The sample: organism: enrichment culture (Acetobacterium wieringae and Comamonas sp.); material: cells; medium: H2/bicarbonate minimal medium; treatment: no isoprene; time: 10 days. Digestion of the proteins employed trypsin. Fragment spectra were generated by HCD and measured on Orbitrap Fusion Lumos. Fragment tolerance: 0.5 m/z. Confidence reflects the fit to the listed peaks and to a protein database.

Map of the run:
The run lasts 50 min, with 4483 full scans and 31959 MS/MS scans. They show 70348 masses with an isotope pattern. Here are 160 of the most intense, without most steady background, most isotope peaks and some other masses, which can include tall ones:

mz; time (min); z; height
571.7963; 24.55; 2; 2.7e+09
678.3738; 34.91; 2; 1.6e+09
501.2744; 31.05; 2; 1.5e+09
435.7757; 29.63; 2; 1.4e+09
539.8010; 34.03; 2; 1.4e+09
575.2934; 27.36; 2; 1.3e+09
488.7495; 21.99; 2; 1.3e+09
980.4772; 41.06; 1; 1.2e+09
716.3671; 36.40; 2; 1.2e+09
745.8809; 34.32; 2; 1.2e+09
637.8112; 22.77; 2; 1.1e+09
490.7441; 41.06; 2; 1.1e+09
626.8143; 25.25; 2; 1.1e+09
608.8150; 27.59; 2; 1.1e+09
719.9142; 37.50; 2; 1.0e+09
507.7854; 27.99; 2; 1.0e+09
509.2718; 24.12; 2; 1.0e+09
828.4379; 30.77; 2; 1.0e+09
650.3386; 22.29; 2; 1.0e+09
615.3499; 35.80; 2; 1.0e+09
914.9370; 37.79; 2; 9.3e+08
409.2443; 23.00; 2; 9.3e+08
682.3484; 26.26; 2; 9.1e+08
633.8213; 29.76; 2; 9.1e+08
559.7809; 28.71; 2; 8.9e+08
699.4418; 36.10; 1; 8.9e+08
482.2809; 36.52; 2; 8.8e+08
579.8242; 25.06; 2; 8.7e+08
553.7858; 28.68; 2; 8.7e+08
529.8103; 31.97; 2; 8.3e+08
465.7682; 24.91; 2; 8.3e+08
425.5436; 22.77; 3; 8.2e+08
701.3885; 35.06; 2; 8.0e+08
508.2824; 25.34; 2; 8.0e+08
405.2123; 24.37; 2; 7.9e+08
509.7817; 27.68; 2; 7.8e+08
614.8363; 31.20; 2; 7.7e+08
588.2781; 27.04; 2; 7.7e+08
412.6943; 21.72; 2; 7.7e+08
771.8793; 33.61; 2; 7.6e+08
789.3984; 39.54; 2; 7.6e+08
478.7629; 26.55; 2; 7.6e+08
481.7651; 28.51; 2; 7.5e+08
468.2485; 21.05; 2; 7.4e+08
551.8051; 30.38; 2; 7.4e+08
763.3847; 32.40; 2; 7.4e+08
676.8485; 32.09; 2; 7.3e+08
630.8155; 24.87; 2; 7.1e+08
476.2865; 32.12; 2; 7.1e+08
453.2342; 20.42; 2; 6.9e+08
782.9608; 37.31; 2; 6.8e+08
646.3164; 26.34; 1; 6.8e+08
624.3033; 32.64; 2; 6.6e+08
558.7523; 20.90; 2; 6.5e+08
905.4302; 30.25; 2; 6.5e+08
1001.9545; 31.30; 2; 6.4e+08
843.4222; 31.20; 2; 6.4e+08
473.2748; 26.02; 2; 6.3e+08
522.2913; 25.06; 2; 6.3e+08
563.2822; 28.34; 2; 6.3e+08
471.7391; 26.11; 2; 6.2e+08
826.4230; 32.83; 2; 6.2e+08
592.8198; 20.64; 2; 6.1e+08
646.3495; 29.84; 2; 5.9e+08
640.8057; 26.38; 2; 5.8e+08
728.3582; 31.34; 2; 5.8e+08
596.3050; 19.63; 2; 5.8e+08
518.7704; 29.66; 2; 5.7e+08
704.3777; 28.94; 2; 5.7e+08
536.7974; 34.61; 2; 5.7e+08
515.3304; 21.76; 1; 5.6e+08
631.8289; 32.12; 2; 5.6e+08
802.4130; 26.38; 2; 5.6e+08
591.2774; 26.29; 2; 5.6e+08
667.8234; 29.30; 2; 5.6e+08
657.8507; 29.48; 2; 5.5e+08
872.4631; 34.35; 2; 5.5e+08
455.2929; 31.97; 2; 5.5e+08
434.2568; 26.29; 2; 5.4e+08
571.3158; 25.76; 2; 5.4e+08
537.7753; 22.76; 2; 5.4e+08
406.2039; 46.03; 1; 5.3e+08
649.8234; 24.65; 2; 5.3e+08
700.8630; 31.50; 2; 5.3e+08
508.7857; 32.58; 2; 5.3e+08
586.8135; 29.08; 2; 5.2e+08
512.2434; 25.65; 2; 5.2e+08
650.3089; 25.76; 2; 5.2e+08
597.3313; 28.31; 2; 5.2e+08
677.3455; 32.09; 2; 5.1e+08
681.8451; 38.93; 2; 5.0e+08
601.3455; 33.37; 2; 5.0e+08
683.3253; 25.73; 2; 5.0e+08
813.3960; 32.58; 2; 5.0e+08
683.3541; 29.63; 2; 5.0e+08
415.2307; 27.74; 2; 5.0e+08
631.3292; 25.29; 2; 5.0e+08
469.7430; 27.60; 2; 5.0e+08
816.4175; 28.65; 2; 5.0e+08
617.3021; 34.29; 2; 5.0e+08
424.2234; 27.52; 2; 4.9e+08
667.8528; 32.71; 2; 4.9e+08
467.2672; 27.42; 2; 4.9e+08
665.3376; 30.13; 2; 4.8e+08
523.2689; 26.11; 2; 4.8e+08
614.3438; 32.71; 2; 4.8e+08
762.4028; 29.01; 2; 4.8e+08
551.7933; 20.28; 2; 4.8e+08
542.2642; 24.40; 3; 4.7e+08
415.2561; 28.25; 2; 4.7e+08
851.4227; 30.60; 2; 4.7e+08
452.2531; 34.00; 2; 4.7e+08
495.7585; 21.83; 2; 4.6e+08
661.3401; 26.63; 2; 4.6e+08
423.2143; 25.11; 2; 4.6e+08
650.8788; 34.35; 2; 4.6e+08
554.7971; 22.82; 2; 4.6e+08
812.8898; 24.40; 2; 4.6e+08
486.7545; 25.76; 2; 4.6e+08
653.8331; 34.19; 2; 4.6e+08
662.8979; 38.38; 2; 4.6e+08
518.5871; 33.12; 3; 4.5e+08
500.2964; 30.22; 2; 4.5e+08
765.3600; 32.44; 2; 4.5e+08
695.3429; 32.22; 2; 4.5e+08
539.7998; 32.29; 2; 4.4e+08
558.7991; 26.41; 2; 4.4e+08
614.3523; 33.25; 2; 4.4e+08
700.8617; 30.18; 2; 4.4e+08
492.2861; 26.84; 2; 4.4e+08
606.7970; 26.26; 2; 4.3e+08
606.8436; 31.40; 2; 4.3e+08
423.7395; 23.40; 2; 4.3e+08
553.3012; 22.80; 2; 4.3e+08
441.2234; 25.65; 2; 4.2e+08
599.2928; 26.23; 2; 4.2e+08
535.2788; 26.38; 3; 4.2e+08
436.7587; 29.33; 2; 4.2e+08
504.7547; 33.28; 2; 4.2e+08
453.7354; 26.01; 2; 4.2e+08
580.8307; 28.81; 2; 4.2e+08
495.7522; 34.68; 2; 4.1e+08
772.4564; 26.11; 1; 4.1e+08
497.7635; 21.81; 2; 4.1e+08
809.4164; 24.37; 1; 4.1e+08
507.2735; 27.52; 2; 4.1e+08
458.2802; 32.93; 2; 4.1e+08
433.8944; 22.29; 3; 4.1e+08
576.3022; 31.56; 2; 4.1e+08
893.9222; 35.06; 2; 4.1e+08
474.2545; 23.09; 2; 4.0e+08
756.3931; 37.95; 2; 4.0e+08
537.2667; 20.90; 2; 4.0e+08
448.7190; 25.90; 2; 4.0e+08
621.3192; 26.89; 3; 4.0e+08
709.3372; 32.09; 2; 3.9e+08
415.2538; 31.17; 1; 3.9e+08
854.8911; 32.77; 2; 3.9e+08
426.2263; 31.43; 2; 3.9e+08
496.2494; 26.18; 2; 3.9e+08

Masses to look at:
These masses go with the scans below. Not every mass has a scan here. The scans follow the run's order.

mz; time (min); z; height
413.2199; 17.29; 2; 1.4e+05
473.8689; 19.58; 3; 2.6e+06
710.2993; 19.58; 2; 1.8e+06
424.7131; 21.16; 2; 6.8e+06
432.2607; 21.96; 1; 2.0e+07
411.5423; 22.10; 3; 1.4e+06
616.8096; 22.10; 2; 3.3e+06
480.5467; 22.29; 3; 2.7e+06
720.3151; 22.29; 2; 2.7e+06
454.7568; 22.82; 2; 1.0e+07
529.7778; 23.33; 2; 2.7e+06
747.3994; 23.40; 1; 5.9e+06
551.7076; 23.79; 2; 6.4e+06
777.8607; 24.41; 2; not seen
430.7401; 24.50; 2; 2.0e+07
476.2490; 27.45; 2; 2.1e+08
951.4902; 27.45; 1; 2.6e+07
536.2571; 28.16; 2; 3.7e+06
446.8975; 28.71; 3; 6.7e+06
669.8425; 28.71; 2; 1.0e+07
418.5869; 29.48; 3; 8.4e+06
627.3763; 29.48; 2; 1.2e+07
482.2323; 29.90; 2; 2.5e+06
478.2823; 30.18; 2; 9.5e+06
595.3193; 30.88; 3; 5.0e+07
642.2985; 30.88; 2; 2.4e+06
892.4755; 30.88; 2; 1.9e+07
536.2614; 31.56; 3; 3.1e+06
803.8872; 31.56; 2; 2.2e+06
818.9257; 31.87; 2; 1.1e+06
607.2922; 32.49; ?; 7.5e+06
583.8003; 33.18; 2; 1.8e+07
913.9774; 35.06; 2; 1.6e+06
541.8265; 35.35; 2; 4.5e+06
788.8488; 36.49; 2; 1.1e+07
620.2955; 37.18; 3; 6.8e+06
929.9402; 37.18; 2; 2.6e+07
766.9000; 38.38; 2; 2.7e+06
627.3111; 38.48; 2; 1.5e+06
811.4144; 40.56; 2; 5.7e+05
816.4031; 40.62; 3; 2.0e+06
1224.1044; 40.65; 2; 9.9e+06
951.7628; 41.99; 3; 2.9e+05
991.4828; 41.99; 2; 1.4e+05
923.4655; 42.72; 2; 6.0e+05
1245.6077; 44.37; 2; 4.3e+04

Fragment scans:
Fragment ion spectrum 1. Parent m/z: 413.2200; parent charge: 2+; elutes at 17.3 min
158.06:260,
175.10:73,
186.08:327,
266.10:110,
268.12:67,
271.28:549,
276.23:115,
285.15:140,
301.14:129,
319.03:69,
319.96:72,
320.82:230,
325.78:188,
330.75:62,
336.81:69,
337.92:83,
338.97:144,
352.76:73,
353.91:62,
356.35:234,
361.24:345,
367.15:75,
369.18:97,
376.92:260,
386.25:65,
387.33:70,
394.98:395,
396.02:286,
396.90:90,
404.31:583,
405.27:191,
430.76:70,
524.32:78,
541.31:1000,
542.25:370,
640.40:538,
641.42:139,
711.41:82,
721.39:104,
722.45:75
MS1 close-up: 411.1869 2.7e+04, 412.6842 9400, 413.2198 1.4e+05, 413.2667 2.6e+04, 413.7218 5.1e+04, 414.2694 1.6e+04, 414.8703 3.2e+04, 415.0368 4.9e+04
Top candidate: NAVHQTR, secure, 99%
Assigned peaks:
158.06  a2 or y1-NH3
175.10  y1
186.08  b2
268.12  b3-NH3
271.28  y4(2+)
276.23  y2
285.15  b3
320.82  y5(2+)
356.35  y6(2+)
386.25  y3-H2O
387.33  y3-NH3
524.32  y4-NH3
541.31  y4
542.25  y4 13C
640.40  y5
641.42  y5 13C
711.41  y6

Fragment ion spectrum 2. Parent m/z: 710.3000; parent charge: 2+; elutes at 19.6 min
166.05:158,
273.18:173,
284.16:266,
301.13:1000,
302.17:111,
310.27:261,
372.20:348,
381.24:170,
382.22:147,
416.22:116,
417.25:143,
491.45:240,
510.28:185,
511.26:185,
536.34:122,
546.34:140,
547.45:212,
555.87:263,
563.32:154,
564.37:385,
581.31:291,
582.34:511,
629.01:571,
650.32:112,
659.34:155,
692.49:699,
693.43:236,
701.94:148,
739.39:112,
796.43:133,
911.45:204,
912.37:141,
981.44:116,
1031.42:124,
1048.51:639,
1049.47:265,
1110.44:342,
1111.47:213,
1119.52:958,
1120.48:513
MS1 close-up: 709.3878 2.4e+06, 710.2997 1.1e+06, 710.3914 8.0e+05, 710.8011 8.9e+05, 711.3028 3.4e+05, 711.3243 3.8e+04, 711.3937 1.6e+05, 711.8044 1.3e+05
Top candidate: YHAHDENNEYK, secure, 99%
Assigned peaks:
273.18  a2
284.16  b2-NH3
301.13  b2
310.27  y2
372.20  b3
491.45  b8(2+) or b4-H2O
536.34  y4-NH3
555.87  b9(2+)
629.01  y10(2+)
650.32  y5-NH3
796.43  y6
911.45  y7
912.37  y7 13C
981.44  b8
1031.42  y8-NH3
1048.51  y8
1049.47  y8 13C
1110.44  b9
1111.47  b9 13C
1119.52  y9
1120.48  y9 13C

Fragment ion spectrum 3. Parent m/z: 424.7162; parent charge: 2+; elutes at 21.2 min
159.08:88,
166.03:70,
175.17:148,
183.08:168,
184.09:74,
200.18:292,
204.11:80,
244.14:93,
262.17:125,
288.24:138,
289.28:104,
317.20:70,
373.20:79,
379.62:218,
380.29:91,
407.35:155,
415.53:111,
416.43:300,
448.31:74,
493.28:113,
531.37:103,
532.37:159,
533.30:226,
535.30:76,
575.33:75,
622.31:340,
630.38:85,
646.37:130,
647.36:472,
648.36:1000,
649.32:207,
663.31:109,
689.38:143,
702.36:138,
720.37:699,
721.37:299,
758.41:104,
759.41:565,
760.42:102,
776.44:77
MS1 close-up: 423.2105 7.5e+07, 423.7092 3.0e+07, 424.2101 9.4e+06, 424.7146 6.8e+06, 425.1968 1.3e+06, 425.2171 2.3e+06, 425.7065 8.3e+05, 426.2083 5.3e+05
Top candidate: KGGASWDK, probable, 95%
Assigned peaks:
159.08  W immonium
244.14  y2-H2O
262.17  y2
373.20  a5
448.31  y3
535.30  y4
646.37  y6-NH3
663.31  y6
702.36  b7
720.37  y7
721.37  y7 13C

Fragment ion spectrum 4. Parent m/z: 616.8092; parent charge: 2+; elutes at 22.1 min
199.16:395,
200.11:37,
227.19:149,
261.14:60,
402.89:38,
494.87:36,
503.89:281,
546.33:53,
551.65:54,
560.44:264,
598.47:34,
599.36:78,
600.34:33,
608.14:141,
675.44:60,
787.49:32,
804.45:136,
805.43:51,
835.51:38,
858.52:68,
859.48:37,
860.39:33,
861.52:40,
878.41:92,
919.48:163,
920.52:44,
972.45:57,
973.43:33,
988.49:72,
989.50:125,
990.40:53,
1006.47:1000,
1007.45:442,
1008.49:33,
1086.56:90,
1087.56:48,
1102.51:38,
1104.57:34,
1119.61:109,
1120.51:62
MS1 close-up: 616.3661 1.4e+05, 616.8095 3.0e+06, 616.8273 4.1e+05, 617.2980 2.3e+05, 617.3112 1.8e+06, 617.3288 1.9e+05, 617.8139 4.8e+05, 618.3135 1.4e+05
Top candidate: LLSDEERENK, secure, 99%
Assigned peaks:
199.16  a2
227.19  b2
261.14  y2
402.89  y6(2+)
503.89  y8(2+)
546.33  y4
560.44  y9(2+)
608.14  prec-H2O(2+)
675.44  y5
787.49  y6-NH3
804.45  y6
805.43  y6 13C
919.48  y7
920.52  y7 13C
972.45  b8
973.43  b8 13C
988.49  y8-H2O
989.50  y8-NH3
990.40  y8-NH3 13C
1006.47  y8
1007.45  y8 13C
1086.56  b9
1087.56  b9 13C
1102.51  y9-NH3
1119.61  y9
1120.51  y9 13C

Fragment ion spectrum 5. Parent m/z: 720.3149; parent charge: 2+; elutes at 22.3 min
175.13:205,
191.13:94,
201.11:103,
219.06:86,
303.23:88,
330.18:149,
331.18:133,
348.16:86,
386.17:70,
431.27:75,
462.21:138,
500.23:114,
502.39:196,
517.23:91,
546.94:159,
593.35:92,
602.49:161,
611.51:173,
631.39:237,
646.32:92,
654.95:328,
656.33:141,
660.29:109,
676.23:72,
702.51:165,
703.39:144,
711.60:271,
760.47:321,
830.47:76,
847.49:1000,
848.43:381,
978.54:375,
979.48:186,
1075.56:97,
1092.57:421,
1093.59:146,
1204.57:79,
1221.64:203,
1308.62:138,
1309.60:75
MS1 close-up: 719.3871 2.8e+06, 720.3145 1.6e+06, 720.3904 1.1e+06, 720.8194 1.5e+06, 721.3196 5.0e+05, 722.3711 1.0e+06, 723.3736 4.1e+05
Top candidate: MSENMSEEAQKR, secure, 99%
Assigned peaks:
175.13  y1
191.13  a2
201.11  b2-H2O
219.06  b2
303.23  y2
330.18  b3-H2O
348.16  b3
431.27  y3
462.21  b4
502.39  y4
546.94  y9(2+)
593.35  b5
602.49  y10-H2O(2+)
611.51  y10(2+)
631.39  y5
654.95  y11(2+)
711.60  prec-H2O(2+)
760.47  y6
830.47  y7-NH3
847.49  y7
848.43  y7 13C
978.54  y8
979.48  y8 13C
1075.56  y9-NH3
1092.57  y9
1093.59  y9 13C
1204.57  y10-NH3
1221.64  y10
1308.62  y11
1309.60  y11 13C

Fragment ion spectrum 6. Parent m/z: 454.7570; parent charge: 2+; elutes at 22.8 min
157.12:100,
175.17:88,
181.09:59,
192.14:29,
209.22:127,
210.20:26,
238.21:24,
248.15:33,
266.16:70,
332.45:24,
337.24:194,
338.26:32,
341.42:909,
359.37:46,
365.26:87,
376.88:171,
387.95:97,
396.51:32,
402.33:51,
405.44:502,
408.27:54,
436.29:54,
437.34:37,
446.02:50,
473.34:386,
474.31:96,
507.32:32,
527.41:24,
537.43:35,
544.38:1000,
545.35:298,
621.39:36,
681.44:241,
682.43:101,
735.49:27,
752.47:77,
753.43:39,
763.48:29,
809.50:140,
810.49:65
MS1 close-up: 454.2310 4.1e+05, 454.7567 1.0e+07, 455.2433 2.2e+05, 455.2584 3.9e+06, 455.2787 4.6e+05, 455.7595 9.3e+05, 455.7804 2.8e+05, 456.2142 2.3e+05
Top candidate: VGAHAANIR, secure, 99%
Assigned peaks:
157.12  b2
175.17  y1
337.24  a4
341.42  y6(2+)
365.26  b4
376.88  y7(2+)
402.33  y3
405.44  y8(2+)
408.27  a5
436.29  b5
473.34  y4
474.31  y4 13C
507.32  b6
527.41  y5-NH3
544.38  y5
545.35  y5 13C
621.39  b7
681.44  y6
682.43  y6 13C
735.49  y7-NH3
752.47  y7
753.43  y7 13C
809.50  y8
810.49  y8 13C

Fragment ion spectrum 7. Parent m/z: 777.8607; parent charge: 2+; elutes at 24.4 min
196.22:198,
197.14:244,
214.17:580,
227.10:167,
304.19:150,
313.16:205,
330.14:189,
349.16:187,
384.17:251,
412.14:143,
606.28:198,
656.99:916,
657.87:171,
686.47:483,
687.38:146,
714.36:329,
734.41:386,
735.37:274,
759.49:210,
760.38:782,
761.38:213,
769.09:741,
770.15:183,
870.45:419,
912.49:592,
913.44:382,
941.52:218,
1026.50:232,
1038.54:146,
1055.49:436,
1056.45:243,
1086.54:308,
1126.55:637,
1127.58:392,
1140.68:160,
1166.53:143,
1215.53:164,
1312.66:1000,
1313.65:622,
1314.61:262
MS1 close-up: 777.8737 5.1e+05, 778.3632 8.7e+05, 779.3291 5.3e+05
Top candidate: QSNVANATYAADSSR, secure, 99%
Assigned peaks:
313.16  b3-NH3
330.14  b3
349.16  y3
412.14  b4-NH3
606.28  y6
769.09  prec-H2O(2+)
870.45  y8
941.52  y9
1038.54  y10-NH3
1055.49  y10
1056.45  y10 13C
1126.55  y11
1127.58  y11 13C

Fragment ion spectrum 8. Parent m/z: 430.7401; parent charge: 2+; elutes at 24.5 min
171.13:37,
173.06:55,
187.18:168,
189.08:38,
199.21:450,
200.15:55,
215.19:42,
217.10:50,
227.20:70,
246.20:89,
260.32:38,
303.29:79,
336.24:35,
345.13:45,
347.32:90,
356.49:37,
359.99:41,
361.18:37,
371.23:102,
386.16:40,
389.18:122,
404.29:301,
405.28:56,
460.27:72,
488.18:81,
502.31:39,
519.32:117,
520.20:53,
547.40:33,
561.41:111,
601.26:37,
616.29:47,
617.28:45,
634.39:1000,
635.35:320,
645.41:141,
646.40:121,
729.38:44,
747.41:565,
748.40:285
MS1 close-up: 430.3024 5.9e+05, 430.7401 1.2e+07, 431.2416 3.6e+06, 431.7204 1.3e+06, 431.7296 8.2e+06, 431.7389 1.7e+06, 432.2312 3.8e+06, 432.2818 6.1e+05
Top candidate: IIDDTGVK, probable, 95%
Assigned peaks:
199.21  a2
227.20  b2
246.20  y2
260.32  y5(2+)
303.29  y3
404.29  y4
405.28  y4 13C
502.31  y5-NH3
519.32  y5
520.20  y5 13C
616.29  y6-H2O
634.39  y6
635.35  y6 13C
729.38  y7-H2O
747.41  y7
748.40  y7 13C

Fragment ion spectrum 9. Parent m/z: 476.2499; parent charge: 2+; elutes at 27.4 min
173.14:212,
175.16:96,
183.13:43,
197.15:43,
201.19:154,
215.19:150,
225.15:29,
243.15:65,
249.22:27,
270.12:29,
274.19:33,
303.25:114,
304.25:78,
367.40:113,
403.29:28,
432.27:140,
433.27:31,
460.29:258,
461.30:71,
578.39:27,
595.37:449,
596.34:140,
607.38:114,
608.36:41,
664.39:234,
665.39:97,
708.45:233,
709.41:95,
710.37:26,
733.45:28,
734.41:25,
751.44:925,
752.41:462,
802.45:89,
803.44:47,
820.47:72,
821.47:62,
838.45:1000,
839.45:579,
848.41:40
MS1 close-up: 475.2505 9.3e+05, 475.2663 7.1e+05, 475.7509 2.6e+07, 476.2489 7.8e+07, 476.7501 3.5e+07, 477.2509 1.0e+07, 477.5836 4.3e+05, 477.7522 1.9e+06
Top candidate: ISSGFGVER, secure, 99%
Assigned peaks:
173.14  a2
175.16  y1
183.13  b2-H2O
201.19  b2
270.12  b3-H2O
367.40  y7-H2O(2+)
403.29  y3
460.29  y4
461.30  y4 13C
607.38  y5
608.36  y5 13C
664.39  y6
665.39  y6 13C
733.45  y7-H2O
751.44  y7
752.41  y7 13C
820.47  y8-H2O
838.45  y8
839.45  y8 13C

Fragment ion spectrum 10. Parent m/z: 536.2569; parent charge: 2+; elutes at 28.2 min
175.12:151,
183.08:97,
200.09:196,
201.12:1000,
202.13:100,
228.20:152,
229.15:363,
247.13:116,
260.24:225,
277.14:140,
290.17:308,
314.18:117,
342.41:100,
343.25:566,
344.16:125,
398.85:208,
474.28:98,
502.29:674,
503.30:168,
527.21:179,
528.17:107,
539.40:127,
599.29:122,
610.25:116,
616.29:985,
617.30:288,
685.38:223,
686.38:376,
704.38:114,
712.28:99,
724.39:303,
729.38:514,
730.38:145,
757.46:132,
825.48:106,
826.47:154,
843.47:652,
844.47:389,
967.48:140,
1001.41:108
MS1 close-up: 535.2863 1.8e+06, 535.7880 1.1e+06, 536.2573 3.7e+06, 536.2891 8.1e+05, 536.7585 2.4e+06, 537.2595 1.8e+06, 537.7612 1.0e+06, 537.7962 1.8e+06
Top candidate: DLNINPDDR, secure, 99%
Assigned peaks:
175.12  y1
201.12  a2
229.15  b2
290.17  y2
343.25  b3
502.29  y4
503.30  y4 13C
527.21  prec-H2O(2+)
599.29  y5-NH3
616.29  y5
617.30  y5 13C
729.38  y6
730.38  y6 13C
843.47  y7
844.47  y7 13C

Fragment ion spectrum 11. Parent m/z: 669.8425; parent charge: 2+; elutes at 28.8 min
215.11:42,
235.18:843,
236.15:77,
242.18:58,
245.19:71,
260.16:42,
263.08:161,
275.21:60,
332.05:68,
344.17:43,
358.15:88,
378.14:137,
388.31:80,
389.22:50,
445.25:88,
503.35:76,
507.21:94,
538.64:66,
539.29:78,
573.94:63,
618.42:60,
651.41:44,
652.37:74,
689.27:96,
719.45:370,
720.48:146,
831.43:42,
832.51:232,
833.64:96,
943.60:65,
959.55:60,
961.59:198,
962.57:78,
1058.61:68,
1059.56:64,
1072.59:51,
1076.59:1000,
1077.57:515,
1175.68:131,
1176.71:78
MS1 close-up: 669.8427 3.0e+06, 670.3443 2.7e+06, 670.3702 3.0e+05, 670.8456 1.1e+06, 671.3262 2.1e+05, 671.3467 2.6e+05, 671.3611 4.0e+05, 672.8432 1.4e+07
Top candidate: YVDEITDDLKK, secure, 99%
Assigned peaks:
235.18  a2
245.19  b2-H2O
263.08  b2
275.21  y2
378.14  b3
388.31  y3
503.35  y4
507.21  b4
618.42  y5
719.45  y6
720.48  y6 13C
832.51  y7
833.64  y7 13C
943.60  y8-H2O
961.59  y8
962.57  y8 13C
1058.61  y9-H2O
1076.59  y9
1077.57  y9 13C
1175.68  y10
1176.71  y10 13C

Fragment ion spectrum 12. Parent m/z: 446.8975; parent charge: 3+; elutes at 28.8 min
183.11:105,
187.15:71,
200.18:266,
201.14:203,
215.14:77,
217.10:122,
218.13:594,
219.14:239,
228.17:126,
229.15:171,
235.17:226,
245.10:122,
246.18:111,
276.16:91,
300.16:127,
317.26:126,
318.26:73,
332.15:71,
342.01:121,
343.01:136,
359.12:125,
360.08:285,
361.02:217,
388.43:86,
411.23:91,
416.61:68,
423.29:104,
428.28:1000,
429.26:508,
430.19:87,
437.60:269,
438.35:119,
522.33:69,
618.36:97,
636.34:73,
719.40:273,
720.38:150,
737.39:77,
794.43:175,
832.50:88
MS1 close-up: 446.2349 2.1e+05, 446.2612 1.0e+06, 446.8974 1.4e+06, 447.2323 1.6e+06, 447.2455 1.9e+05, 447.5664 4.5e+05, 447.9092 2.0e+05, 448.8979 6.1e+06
Same neutral mass as scan 11, at another charge and at about the same time. The peaks in common include scan 11's y3, y5, y6 and y7.
Top candidate: YVDEITDDLKK, probable, 90%
Assigned peaks:
235.17  a2
245.10  b2-H2O
360.08  b3-H2O or y6(2+)
388.43  y3
416.61  y7(2+)
618.36  y5
719.40  y6
720.38  y6 13C
832.50  y7

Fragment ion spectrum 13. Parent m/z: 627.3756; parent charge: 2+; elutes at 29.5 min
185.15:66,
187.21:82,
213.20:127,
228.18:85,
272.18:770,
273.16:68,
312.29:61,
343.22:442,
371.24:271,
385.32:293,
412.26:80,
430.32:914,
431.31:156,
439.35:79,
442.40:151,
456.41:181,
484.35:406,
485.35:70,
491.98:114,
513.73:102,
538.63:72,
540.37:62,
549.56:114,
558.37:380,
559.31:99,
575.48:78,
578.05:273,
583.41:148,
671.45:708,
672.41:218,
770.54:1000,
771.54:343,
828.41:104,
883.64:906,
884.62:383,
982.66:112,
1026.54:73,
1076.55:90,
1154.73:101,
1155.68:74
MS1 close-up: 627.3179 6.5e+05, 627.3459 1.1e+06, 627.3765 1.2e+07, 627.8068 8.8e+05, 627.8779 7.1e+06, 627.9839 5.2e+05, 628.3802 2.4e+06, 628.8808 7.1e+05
Top candidate: VGDVLVIKPGEK, secure, 99%
Assigned peaks:
272.18  b3
343.22  a4
371.24  b4
412.26  y4-H2O
430.32  y4
431.31  y4 13C
442.40  y8(2+)
456.41  a5
484.35  b5
485.35  b5 13C
491.98  y9(2+)
540.37  y5-H2O
549.56  y10(2+)
558.37  y5
559.31  y5 13C
578.05  y11(2+)
583.41  b6
671.45  y6
672.41  y6 13C
770.54  y7
771.54  y7 13C
883.64  y8
884.62  y8 13C
982.66  y9
1154.73  y11
1155.68  y11 13C

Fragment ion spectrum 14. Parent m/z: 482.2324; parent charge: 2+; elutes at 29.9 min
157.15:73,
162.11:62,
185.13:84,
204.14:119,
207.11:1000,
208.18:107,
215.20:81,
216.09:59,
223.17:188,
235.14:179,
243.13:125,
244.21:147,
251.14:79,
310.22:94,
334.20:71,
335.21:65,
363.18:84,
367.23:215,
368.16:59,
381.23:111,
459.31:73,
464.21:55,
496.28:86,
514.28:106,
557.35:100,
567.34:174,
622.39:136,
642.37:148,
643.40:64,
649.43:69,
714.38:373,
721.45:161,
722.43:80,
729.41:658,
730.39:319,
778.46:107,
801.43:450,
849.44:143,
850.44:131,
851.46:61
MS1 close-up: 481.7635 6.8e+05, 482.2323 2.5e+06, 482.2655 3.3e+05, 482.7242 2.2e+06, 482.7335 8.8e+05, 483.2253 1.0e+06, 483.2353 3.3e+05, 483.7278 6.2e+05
Top candidate: SFSGAFYGK, probable, 90%
Assigned peaks:
204.14  y2
207.11  a2
235.14  b2
367.23  y3
368.16  y3 13C
496.28  y4-H2O
514.28  y4
567.34  y5-H2O
642.37  y6
643.40  y6 13C
729.41  y7
730.39  y7 13C

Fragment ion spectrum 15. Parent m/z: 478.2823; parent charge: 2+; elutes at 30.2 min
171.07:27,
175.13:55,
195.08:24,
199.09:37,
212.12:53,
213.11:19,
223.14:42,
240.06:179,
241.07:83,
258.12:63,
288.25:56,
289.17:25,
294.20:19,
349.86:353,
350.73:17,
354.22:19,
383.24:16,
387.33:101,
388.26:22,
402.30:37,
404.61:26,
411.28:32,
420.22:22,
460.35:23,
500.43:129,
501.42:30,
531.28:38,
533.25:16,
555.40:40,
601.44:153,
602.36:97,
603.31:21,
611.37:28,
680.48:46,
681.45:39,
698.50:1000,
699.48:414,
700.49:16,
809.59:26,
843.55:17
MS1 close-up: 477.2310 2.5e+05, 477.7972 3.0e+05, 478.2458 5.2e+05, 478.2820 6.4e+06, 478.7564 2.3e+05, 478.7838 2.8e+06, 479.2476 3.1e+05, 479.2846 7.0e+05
Top candidate: EQPTLVIR, secure, 98%
Assigned peaks:
175.13  y1
240.06  b2-H2O
258.12  b2
288.25  y2
349.86  y6(2+)
387.33  y3
388.26  y3 13C
500.43  y4
501.42  y4 13C
601.44  y5
680.48  y6-H2O
698.50  y6
699.48  y6 13C
809.59  y7-NH3

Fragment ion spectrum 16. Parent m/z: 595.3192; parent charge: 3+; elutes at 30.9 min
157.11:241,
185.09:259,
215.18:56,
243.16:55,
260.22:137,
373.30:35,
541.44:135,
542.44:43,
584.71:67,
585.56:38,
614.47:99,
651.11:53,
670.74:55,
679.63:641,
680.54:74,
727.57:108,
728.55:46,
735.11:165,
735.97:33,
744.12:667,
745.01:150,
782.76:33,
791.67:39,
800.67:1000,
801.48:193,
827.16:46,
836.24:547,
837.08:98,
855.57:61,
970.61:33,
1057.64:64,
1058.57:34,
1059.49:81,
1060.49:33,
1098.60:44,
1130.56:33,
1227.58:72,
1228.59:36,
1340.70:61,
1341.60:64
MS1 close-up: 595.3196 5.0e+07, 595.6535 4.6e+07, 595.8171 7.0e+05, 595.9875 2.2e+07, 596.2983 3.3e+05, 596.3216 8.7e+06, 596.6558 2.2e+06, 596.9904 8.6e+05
Top candidate: LALEGDQSDKGEPAILK, secure, 99%
Assigned peaks:
157.11  a2
185.09  b2
260.22  y2
373.30  y3
541.44  y5
542.44  y5 13C
651.11  y12(2+)
679.63  y13(2+)
727.57  y7 or b7
735.11  y14-H2O(2+)
744.12  y14(2+)
791.67  y15-H2O(2+)
800.67  y15(2+)
827.16  y16-H2O(2+)
836.24  y16(2+)
855.57  y8
970.61  y9
1340.70  b13

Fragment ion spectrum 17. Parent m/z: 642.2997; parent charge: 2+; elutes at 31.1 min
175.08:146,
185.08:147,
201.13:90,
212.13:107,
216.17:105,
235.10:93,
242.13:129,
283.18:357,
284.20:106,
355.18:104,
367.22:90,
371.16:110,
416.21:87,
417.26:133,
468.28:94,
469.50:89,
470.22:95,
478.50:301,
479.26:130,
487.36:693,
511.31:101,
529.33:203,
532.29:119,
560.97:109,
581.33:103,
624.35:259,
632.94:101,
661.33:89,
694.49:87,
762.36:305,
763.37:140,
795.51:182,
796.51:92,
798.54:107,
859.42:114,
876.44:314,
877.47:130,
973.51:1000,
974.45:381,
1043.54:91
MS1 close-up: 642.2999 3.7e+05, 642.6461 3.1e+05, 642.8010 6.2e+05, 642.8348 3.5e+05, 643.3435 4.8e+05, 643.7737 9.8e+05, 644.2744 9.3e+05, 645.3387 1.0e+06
Top candidate: YFPNTEDLER, secure, 99%
Assigned peaks:
175.08  y1
283.18  a2
417.26  y3
487.36  y8(2+)
532.29  y4
560.97  y9(2+)
661.33  y5
762.36  y6
763.37  y6 13C
859.42  y7-NH3
876.44  y7
877.47  y7 13C
973.51  y8
974.45  y8 13C

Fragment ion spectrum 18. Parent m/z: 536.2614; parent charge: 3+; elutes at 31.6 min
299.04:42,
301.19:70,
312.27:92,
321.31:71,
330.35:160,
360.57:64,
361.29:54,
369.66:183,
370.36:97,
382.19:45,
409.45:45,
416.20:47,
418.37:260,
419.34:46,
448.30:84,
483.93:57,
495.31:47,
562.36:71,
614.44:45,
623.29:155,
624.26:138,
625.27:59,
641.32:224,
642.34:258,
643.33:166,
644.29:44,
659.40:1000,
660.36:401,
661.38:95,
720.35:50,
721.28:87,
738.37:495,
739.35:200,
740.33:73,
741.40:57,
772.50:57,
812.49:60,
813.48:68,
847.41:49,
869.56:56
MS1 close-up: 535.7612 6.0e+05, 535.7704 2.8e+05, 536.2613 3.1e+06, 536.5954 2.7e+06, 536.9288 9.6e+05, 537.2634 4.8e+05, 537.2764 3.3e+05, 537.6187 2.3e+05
Top candidate: QMHEDPPIPNFGPK, secure, 99%
Assigned peaks:
301.19  y3
330.35  y6(2+)
369.66  b6(2+)
418.37  b7(2+)
448.30  y4
483.93  y9(2+)
562.36  y5
623.29  b5-H2O
641.32  b5
642.34  y6-NH3
659.40  y6
660.36  y6 13C
720.35  b6-H2O
721.28  b6-NH3
738.37  b6
739.35  b6 13C
772.50  y7
869.56  y8

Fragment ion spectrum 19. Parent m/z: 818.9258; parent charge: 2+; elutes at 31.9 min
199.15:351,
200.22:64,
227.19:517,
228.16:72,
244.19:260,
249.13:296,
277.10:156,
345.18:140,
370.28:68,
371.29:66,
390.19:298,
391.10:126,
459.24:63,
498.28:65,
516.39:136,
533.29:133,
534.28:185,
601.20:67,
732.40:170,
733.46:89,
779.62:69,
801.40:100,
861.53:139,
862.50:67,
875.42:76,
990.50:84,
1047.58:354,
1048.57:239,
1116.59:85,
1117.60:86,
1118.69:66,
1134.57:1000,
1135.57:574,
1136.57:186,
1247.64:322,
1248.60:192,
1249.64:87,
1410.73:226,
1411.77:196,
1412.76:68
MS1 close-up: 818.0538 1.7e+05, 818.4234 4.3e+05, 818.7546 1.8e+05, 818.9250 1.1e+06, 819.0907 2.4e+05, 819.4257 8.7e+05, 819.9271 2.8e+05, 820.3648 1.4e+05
Top candidate: ILYISGEESEQQLK, secure, 99%
Assigned peaks:
199.15  a2
227.19  b2
370.28  y3-H2O
390.19  b3
498.28  y4-H2O
516.39  y4
732.40  y6
733.46  y6 13C
861.53  y7
862.50  y7 13C
990.50  y8
1047.58  y9
1048.57  y9 13C
1116.59  y10-H2O
1117.60  y10-NH3
1118.69  y10-NH3 13C
1134.57  y10
1135.57  y10 13C
1247.64  y11
1248.60  y11 13C
1249.64  b11
1410.73  y12
1411.77  y12 13C

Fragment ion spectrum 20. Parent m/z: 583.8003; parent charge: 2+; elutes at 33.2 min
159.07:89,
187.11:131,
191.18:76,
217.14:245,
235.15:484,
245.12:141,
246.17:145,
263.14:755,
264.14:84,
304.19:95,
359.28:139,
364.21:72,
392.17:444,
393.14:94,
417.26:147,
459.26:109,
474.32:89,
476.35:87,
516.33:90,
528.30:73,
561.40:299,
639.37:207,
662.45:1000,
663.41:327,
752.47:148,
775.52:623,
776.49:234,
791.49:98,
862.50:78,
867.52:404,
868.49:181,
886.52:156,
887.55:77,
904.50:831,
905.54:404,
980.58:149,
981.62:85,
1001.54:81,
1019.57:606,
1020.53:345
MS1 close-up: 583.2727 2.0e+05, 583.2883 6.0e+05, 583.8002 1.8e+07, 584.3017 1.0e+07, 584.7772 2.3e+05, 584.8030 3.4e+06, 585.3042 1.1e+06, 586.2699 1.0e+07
Top candidate: FDELTSDLVK, secure, 99%
Assigned peaks:
235.15  a2
245.12  b2-H2O
246.17  y2
263.14  b2
359.28  y3
364.21  a3
392.17  b3
393.14  b3 13C
474.32  y4
561.40  y5
662.45  y6
663.41  y6 13C
775.52  y7
776.49  y7 13C
886.52  y8-H2O
904.50  y8
905.54  y8 13C
1001.54  y9-H2O
1019.57  y9

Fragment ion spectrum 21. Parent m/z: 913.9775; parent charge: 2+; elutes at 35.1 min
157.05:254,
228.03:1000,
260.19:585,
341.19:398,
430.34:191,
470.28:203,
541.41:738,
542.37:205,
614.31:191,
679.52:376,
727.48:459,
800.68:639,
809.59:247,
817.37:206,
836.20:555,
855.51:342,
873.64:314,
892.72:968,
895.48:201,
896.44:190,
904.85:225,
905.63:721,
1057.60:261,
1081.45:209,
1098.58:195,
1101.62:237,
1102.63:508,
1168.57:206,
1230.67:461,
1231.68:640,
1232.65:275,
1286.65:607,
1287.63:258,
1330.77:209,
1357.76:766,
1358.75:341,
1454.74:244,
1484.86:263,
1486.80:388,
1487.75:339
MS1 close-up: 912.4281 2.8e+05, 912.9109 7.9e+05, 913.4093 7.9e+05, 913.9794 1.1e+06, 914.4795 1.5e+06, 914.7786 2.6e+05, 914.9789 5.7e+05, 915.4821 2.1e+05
Relative to scan 16, this peptide measures about 43.00 Da heavier. Recurring here: that scan's y2, y5, y8, y13(2+), y15(2+) and y16(2+). Moved by the same mass: scan 16's b2 to 228.03.
Top candidate: [+43.0058]-LALEGDQSDKGEPAILK, probable, 90%
Assigned peaks:
157.05  b1
228.03  b2
260.19  y2
341.19  b3
470.28  b4
541.41  y5
542.37  y5 13C
614.31  a6
679.52  y13(2+)
727.48  y7
800.68  y15(2+)
836.20  y16(2+)
855.51  y8
904.85  prec-H2O(2+)
1057.60  y10
1168.57  y11-NH3
1286.65  b12
1287.63  b12 13C
1357.76  y13
1358.75  y13 13C
1454.74  b14
1486.80  y14
1487.75  y14 13C

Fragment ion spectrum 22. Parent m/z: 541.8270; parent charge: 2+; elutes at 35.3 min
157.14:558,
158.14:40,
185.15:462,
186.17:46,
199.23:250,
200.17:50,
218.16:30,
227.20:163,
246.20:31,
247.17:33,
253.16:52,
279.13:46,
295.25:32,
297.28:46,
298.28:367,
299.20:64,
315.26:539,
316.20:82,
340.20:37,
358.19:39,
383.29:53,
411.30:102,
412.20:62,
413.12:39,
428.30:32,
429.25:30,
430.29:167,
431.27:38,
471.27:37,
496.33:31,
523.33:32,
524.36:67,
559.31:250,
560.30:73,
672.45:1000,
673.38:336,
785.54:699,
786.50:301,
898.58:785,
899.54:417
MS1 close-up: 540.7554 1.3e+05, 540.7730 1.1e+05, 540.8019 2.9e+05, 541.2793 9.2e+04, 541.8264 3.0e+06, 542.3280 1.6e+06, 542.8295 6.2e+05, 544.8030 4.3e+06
Top candidate: AILILEDPAK, secure, 99%
Assigned peaks:
157.14  a2
185.15  b2
218.16  y2
297.28  y3-H2O
298.28  b3
315.26  y3
383.29  a4
411.30  b4
430.29  y4
431.27  y4 13C
524.36  b5
559.31  y5
560.30  y5 13C
672.45  y6
673.38  y6 13C
785.54  y7
786.50  y7 13C
898.58  y8
899.54  y8 13C

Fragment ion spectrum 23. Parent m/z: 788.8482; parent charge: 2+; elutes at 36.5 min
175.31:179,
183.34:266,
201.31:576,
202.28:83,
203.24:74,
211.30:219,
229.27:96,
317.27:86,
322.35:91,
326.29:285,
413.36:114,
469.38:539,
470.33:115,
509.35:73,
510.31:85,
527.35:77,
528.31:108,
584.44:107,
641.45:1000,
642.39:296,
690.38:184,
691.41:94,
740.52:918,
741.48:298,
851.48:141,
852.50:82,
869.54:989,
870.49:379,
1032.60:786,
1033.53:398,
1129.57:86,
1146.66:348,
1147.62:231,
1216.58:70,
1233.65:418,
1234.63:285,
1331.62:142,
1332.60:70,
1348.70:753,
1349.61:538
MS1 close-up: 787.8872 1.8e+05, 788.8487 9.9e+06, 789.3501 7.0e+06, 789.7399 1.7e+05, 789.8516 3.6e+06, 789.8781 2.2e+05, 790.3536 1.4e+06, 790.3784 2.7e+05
Top candidate: EVDSNYEVGDFFR, secure, 99%
Assigned peaks:
175.31  y1
201.31  a2
211.30  b2-H2O
229.27  b2
322.35  y2
326.29  b3-H2O
413.36  b4-H2O
469.38  y3
470.33  y3 13C
527.35  b5-H2O
528.31  b5-NH3
584.44  y4
641.45  y5
642.39  y5 13C
690.38  b6-H2O
740.52  y6
741.48  y6 13C
851.48  y7-H2O
869.54  y7
870.49  y7 13C
1032.60  y8
1033.53  y8 13C
1129.57  y9-NH3
1146.66  y9
1147.62  y9 13C
1216.58  y10-NH3
1233.65  y10
1234.63  y10 13C
1331.62  y11-NH3
1332.60  y11-NH3 13C
1348.70  y11
1349.61  y11 13C

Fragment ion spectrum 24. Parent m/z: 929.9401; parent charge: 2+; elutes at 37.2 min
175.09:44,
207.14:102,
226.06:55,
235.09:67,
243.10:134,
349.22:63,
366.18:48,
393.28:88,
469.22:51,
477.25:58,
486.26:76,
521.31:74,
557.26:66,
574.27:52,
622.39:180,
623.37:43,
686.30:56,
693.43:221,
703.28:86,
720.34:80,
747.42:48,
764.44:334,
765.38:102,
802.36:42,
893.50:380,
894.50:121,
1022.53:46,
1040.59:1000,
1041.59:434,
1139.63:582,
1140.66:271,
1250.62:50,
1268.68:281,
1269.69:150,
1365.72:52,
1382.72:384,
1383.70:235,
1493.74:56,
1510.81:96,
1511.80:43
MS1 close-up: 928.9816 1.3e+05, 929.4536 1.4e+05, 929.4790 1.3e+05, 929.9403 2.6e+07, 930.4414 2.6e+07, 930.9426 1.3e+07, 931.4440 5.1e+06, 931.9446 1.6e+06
Top candidate: AYNQNEVFEAATQFAR, secure, 99%
Assigned peaks:
175.09  y1
207.14  a2
235.09  b2
349.22  b3
393.28  y3
477.25  b4
521.31  y4
574.27  b5-NH3
622.39  y5
623.37  y5 13C
693.43  y6
703.28  b6-NH3
720.34  b6
747.42  y7-NH3
764.44  y7
765.38  y7 13C
802.36  b7-NH3
893.50  y8
1022.53  y9-H2O
1040.59  y9
1041.59  y9 13C
1139.63  y10
1140.66  y10 13C
1250.62  y11-H2O
1268.68  y11
1269.69  y11 13C
1365.72  y12-NH3
1382.72  y12
1383.70  y12 13C
1493.74  y13-NH3
1510.81  y13
1511.80  y13 13C

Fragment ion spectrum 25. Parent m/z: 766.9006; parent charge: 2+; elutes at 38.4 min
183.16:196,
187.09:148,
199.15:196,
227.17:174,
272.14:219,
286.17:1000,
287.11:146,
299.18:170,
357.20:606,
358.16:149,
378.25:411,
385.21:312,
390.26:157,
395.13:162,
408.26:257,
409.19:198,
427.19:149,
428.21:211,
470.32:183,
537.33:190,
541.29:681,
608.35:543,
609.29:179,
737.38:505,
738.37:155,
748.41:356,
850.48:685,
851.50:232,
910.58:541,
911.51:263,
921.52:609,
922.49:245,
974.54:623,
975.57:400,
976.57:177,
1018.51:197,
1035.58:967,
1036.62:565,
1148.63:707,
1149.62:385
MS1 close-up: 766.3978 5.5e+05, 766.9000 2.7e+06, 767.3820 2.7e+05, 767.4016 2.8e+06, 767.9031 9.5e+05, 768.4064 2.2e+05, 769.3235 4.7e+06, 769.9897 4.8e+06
Top candidate: LGDVLNALEAENFK, secure, 99%
Assigned peaks:
286.17  b3
357.20  a4
385.21  b4
390.26  y3-H2O
408.26  y3
470.32  a5
537.33  y4
608.35  y5
609.29  y5 13C
737.38  y6
738.37  y6 13C
850.48  y7
851.50  y7 13C
921.52  y8
922.49  y8 13C
1018.51  y9-NH3
1035.58  y9
1036.62  y9 13C
1148.63  y10
1149.62  y10 13C

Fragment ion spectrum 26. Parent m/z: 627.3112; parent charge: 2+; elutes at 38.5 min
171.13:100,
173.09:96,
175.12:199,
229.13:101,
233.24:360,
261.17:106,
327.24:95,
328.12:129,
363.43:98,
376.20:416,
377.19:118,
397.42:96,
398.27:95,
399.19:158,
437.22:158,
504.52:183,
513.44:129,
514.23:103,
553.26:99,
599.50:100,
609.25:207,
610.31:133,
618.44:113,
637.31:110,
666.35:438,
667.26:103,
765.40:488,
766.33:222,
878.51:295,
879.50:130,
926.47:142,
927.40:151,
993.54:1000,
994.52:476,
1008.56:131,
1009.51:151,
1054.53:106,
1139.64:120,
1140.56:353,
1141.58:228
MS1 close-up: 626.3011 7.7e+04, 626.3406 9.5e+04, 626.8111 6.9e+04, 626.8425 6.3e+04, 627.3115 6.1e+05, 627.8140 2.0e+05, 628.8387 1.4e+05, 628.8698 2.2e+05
Top candidate: IFDLVNDFDR, secure, 98%
Assigned peaks:
175.12  y1
233.24  a2
261.17  b2
376.20  b3
377.19  b3 13C
437.22  y3
618.44  prec-H2O(2+)
666.35  y5
667.26  y5 13C
765.40  y6
766.33  y6 13C
878.51  y7
879.50  y7 13C
993.54  y8
994.52  y8 13C
1140.56  y9
1141.58  y9 13C

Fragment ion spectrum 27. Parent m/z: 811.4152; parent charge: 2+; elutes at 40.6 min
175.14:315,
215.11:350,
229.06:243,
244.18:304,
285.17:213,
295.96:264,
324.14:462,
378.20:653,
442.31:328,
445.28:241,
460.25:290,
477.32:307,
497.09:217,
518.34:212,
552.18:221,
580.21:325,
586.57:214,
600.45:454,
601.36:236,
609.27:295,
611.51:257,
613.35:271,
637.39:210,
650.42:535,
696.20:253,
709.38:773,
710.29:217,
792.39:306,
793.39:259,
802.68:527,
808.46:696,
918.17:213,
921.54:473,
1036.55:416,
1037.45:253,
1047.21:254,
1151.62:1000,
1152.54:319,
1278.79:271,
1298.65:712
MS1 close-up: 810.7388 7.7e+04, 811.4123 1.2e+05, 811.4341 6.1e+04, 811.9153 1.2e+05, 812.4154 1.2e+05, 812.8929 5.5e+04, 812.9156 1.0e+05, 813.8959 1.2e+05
Top candidate: [-17.0265]-QVIFDDLVENYKR, secure, 99%
Assigned peaks:
175.14  y1
285.17  y2-H2O
324.14  b3
580.21  y4
709.38  y5
710.29  y5 13C
802.68  prec-H2O(2+)
808.46  y6
921.54  y7
1036.55  y8
1037.45  y8 13C
1151.62  y9
1152.54  y9 13C
1298.65  y10

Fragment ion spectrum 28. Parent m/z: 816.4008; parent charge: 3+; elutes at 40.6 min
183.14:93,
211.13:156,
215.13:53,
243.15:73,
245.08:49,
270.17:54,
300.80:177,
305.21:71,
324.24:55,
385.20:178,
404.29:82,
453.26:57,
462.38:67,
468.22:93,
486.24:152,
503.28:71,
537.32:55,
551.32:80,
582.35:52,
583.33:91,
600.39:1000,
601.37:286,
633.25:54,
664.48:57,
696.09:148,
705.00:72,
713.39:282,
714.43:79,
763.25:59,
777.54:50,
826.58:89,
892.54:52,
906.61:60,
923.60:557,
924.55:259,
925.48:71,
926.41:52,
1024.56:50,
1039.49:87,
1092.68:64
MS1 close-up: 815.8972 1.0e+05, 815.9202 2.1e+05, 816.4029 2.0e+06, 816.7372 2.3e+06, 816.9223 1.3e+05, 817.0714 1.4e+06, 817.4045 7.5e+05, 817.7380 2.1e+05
Top candidate: ELLDEYEFPGDDTPIIPGSALR, secure, 99%
Assigned peaks:
215.13  a2
243.15  b2
270.17  y2-H2O
300.80  y6(2+) or b5(2+)
453.26  b4-H2O
462.38  y9(2+)
486.24  y5-NH3
503.28  y5
583.33  y6-NH3 or b5-NH3
600.39  y6
601.37  y6 13C
696.09  y14-H2O(2+)
705.00  y14(2+)
713.39  y7
714.43  y7 13C
826.58  y8
892.54  b7
906.61  y9-NH3
923.60  y9
1024.56  y10
1039.49  b8

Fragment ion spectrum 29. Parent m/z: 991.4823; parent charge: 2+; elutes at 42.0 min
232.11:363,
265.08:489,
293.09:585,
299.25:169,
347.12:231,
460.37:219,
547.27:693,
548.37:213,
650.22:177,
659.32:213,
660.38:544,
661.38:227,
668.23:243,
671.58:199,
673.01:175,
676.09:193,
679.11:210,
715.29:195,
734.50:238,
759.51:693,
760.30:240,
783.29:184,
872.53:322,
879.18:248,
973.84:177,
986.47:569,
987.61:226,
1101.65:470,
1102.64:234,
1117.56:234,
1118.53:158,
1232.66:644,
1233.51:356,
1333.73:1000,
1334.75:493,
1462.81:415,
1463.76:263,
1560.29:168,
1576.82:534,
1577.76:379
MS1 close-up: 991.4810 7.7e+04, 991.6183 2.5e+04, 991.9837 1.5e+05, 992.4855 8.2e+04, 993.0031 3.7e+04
Top candidate: EYLNETMDNIVLSLDGR, secure, 99%
Assigned peaks:
232.11  y2
265.08  a2
293.09  b2
347.12  y3
460.37  y4
547.27  y5
548.37  y5 13C
660.38  y6
661.38  y6 13C
759.51  y7
872.53  y8
986.47  y9
987.61  y9 13C
1101.65  y10
1102.64  y10 13C
1232.66  y11
1233.51  y11 13C
1333.73  y12
1334.75  y12 13C
1462.81  y13
1463.76  y13 13C
1576.82  y14
1577.76  y14 13C

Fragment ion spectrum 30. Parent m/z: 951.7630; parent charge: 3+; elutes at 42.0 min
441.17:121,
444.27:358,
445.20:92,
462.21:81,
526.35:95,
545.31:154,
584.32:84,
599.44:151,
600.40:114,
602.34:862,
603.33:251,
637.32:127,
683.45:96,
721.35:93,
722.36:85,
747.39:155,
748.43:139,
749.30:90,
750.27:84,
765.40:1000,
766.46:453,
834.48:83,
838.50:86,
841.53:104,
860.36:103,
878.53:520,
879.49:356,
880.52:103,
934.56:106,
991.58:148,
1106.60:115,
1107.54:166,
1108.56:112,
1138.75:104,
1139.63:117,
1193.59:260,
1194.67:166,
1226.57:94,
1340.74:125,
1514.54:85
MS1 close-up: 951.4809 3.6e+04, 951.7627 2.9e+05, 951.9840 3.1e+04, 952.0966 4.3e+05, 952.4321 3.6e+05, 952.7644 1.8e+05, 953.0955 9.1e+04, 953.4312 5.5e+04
Top candidate: TSM[+15.9949]SDGWGGSMIGTEFSDILYGTPTAR, uncertain, 50%; TSMSDGWGGSM[+15.9949]IGTEFSDILYGTPTAR, uncertain, 40%
Assigned peaks, assuming the first:
444.27  y4
445.20  y4 13C
545.31  y5
584.32  y6-H2O
602.34  y6
603.33  y6 13C
747.39  y7-H2O
765.40  y7
766.46  y7 13C
878.53  y8
879.49  y8 13C
991.58  y9
1106.60  y10
1193.59  y11
1194.67  y11 13C
1226.57  b12
1340.74  y12

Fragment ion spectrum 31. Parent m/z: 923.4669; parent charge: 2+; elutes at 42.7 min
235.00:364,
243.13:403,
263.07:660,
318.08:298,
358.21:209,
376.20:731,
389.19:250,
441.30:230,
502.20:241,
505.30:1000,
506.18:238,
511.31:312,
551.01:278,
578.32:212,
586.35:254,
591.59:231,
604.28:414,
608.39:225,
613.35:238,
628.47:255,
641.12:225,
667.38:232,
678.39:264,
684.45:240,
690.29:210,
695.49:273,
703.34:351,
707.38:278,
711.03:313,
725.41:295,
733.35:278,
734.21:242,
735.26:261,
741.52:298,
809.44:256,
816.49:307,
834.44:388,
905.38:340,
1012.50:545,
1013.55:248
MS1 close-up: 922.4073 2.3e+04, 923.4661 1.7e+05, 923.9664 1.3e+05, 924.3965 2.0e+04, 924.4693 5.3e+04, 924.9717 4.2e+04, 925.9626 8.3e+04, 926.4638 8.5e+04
Top candidate: DFIEVETPVLSNLAGGAN, secure, 99%
Assigned peaks:
235.00  a2
243.13  y3-H2O
263.07  b2
318.08  y4
358.21  b3-H2O
376.20  b3
389.19  y5
502.20  y6
505.30  b4
506.18  b4 13C
586.35  b5-H2O
604.28  b5
703.34  y8
733.35  b6
816.49  y9
834.44  b7
1012.50  y11
1013.55  y11 13C

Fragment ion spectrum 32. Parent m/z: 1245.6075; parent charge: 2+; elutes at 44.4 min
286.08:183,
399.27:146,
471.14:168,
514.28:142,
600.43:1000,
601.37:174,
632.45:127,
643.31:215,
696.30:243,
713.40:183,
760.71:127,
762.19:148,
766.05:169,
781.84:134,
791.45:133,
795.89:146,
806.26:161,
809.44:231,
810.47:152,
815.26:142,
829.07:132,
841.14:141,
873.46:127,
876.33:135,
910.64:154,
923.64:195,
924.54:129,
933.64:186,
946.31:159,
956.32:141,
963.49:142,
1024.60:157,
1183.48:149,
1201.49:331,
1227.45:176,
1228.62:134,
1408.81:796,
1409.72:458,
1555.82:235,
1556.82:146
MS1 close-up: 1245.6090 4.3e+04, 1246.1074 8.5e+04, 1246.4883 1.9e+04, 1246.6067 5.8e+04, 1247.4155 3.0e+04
Against scan 28, the neutral mass is about 43.02 Da heavier. Shared peaks include scan 28's y6, y7, y9 and y10. Shifted by that mass: scan 28's b2 to 286.08.
Top candidate: [+43.0058]-ELLDEYEFPGDDTPIIPGSALR, probable, 90%
Assigned peaks:
286.08  b2
399.27  b3
514.28  b4
600.43  y6
601.37  y6 13C
643.31  b5
713.40  y7
806.26  b6
809.44  y8-NH3
810.47  y8-NH3 13C
923.64  y9
924.54  y9 13C
1024.60  y10
1408.81  y14
1409.72  y14 13C
1555.82  y15
1556.82  y15 13C

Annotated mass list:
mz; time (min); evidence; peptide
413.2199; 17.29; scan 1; NAVHQTR
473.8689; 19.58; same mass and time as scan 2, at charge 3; YHAHDENNEYK
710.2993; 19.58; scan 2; YHAHDENNEYK
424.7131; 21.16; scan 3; KGGASWDK
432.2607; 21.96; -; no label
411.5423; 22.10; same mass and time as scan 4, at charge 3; LLSDEERENK
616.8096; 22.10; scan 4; LLSDEERENK
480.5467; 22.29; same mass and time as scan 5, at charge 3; MSENMSEEAQKR
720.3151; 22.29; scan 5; MSENMSEEAQKR
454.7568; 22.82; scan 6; VGAHAANIR
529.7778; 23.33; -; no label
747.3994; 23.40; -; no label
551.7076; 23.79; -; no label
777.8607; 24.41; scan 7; QSNVANATYAADSSR
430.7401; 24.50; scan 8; IIDDTGVK
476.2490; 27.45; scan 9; ISSGFGVER
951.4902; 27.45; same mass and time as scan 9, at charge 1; ISSGFGVER
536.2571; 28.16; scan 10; DLNINPDDR
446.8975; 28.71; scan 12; YVDEITDDLKK
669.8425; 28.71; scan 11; YVDEITDDLKK
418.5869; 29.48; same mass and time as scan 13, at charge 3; VGDVLVIKPGEK
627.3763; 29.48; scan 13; VGDVLVIKPGEK
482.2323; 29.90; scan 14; SFSGAFYGK
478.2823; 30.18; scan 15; EQPTLVIR
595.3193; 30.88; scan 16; LALEGDQSDKGEPAILK
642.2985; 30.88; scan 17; YFPNTEDLER
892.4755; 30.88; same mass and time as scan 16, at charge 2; LALEGDQSDKGEPAILK
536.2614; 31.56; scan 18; QMHEDPPIPNFGPK
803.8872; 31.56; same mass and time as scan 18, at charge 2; QMHEDPPIPNFGPK
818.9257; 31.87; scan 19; ILYISGEESEQQLK
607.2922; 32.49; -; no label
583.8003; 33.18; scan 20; FDELTSDLVK
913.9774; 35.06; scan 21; [+43.0058]-LALEGDQSDKGEPAILK
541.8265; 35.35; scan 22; AILILEDPAK
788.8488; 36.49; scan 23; EVDSNYEVGDFFR
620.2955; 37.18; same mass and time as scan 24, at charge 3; AYNQNEVFEAATQFAR
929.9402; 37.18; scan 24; AYNQNEVFEAATQFAR
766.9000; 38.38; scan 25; LGDVLNALEAENFK
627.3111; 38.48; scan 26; IFDLVNDFDR
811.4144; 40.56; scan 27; [-17.0265]-QVIFDDLVENYKR
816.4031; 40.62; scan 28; ELLDEYEFPGDDTPIIPGSALR
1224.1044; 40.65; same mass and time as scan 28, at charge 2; ELLDEYEFPGDDTPIIPGSALR
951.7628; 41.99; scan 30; TSM[+15.9949]SDGWGGSMIGTEFSDILYGTPTAR (site uncertain)
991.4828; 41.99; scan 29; EYLNETMDNIVLSLDGR
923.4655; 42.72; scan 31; DFIEVETPVLSNLAGGAN
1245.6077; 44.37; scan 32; [+43.0058]-ELLDEYEFPGDDTPIIPGSALR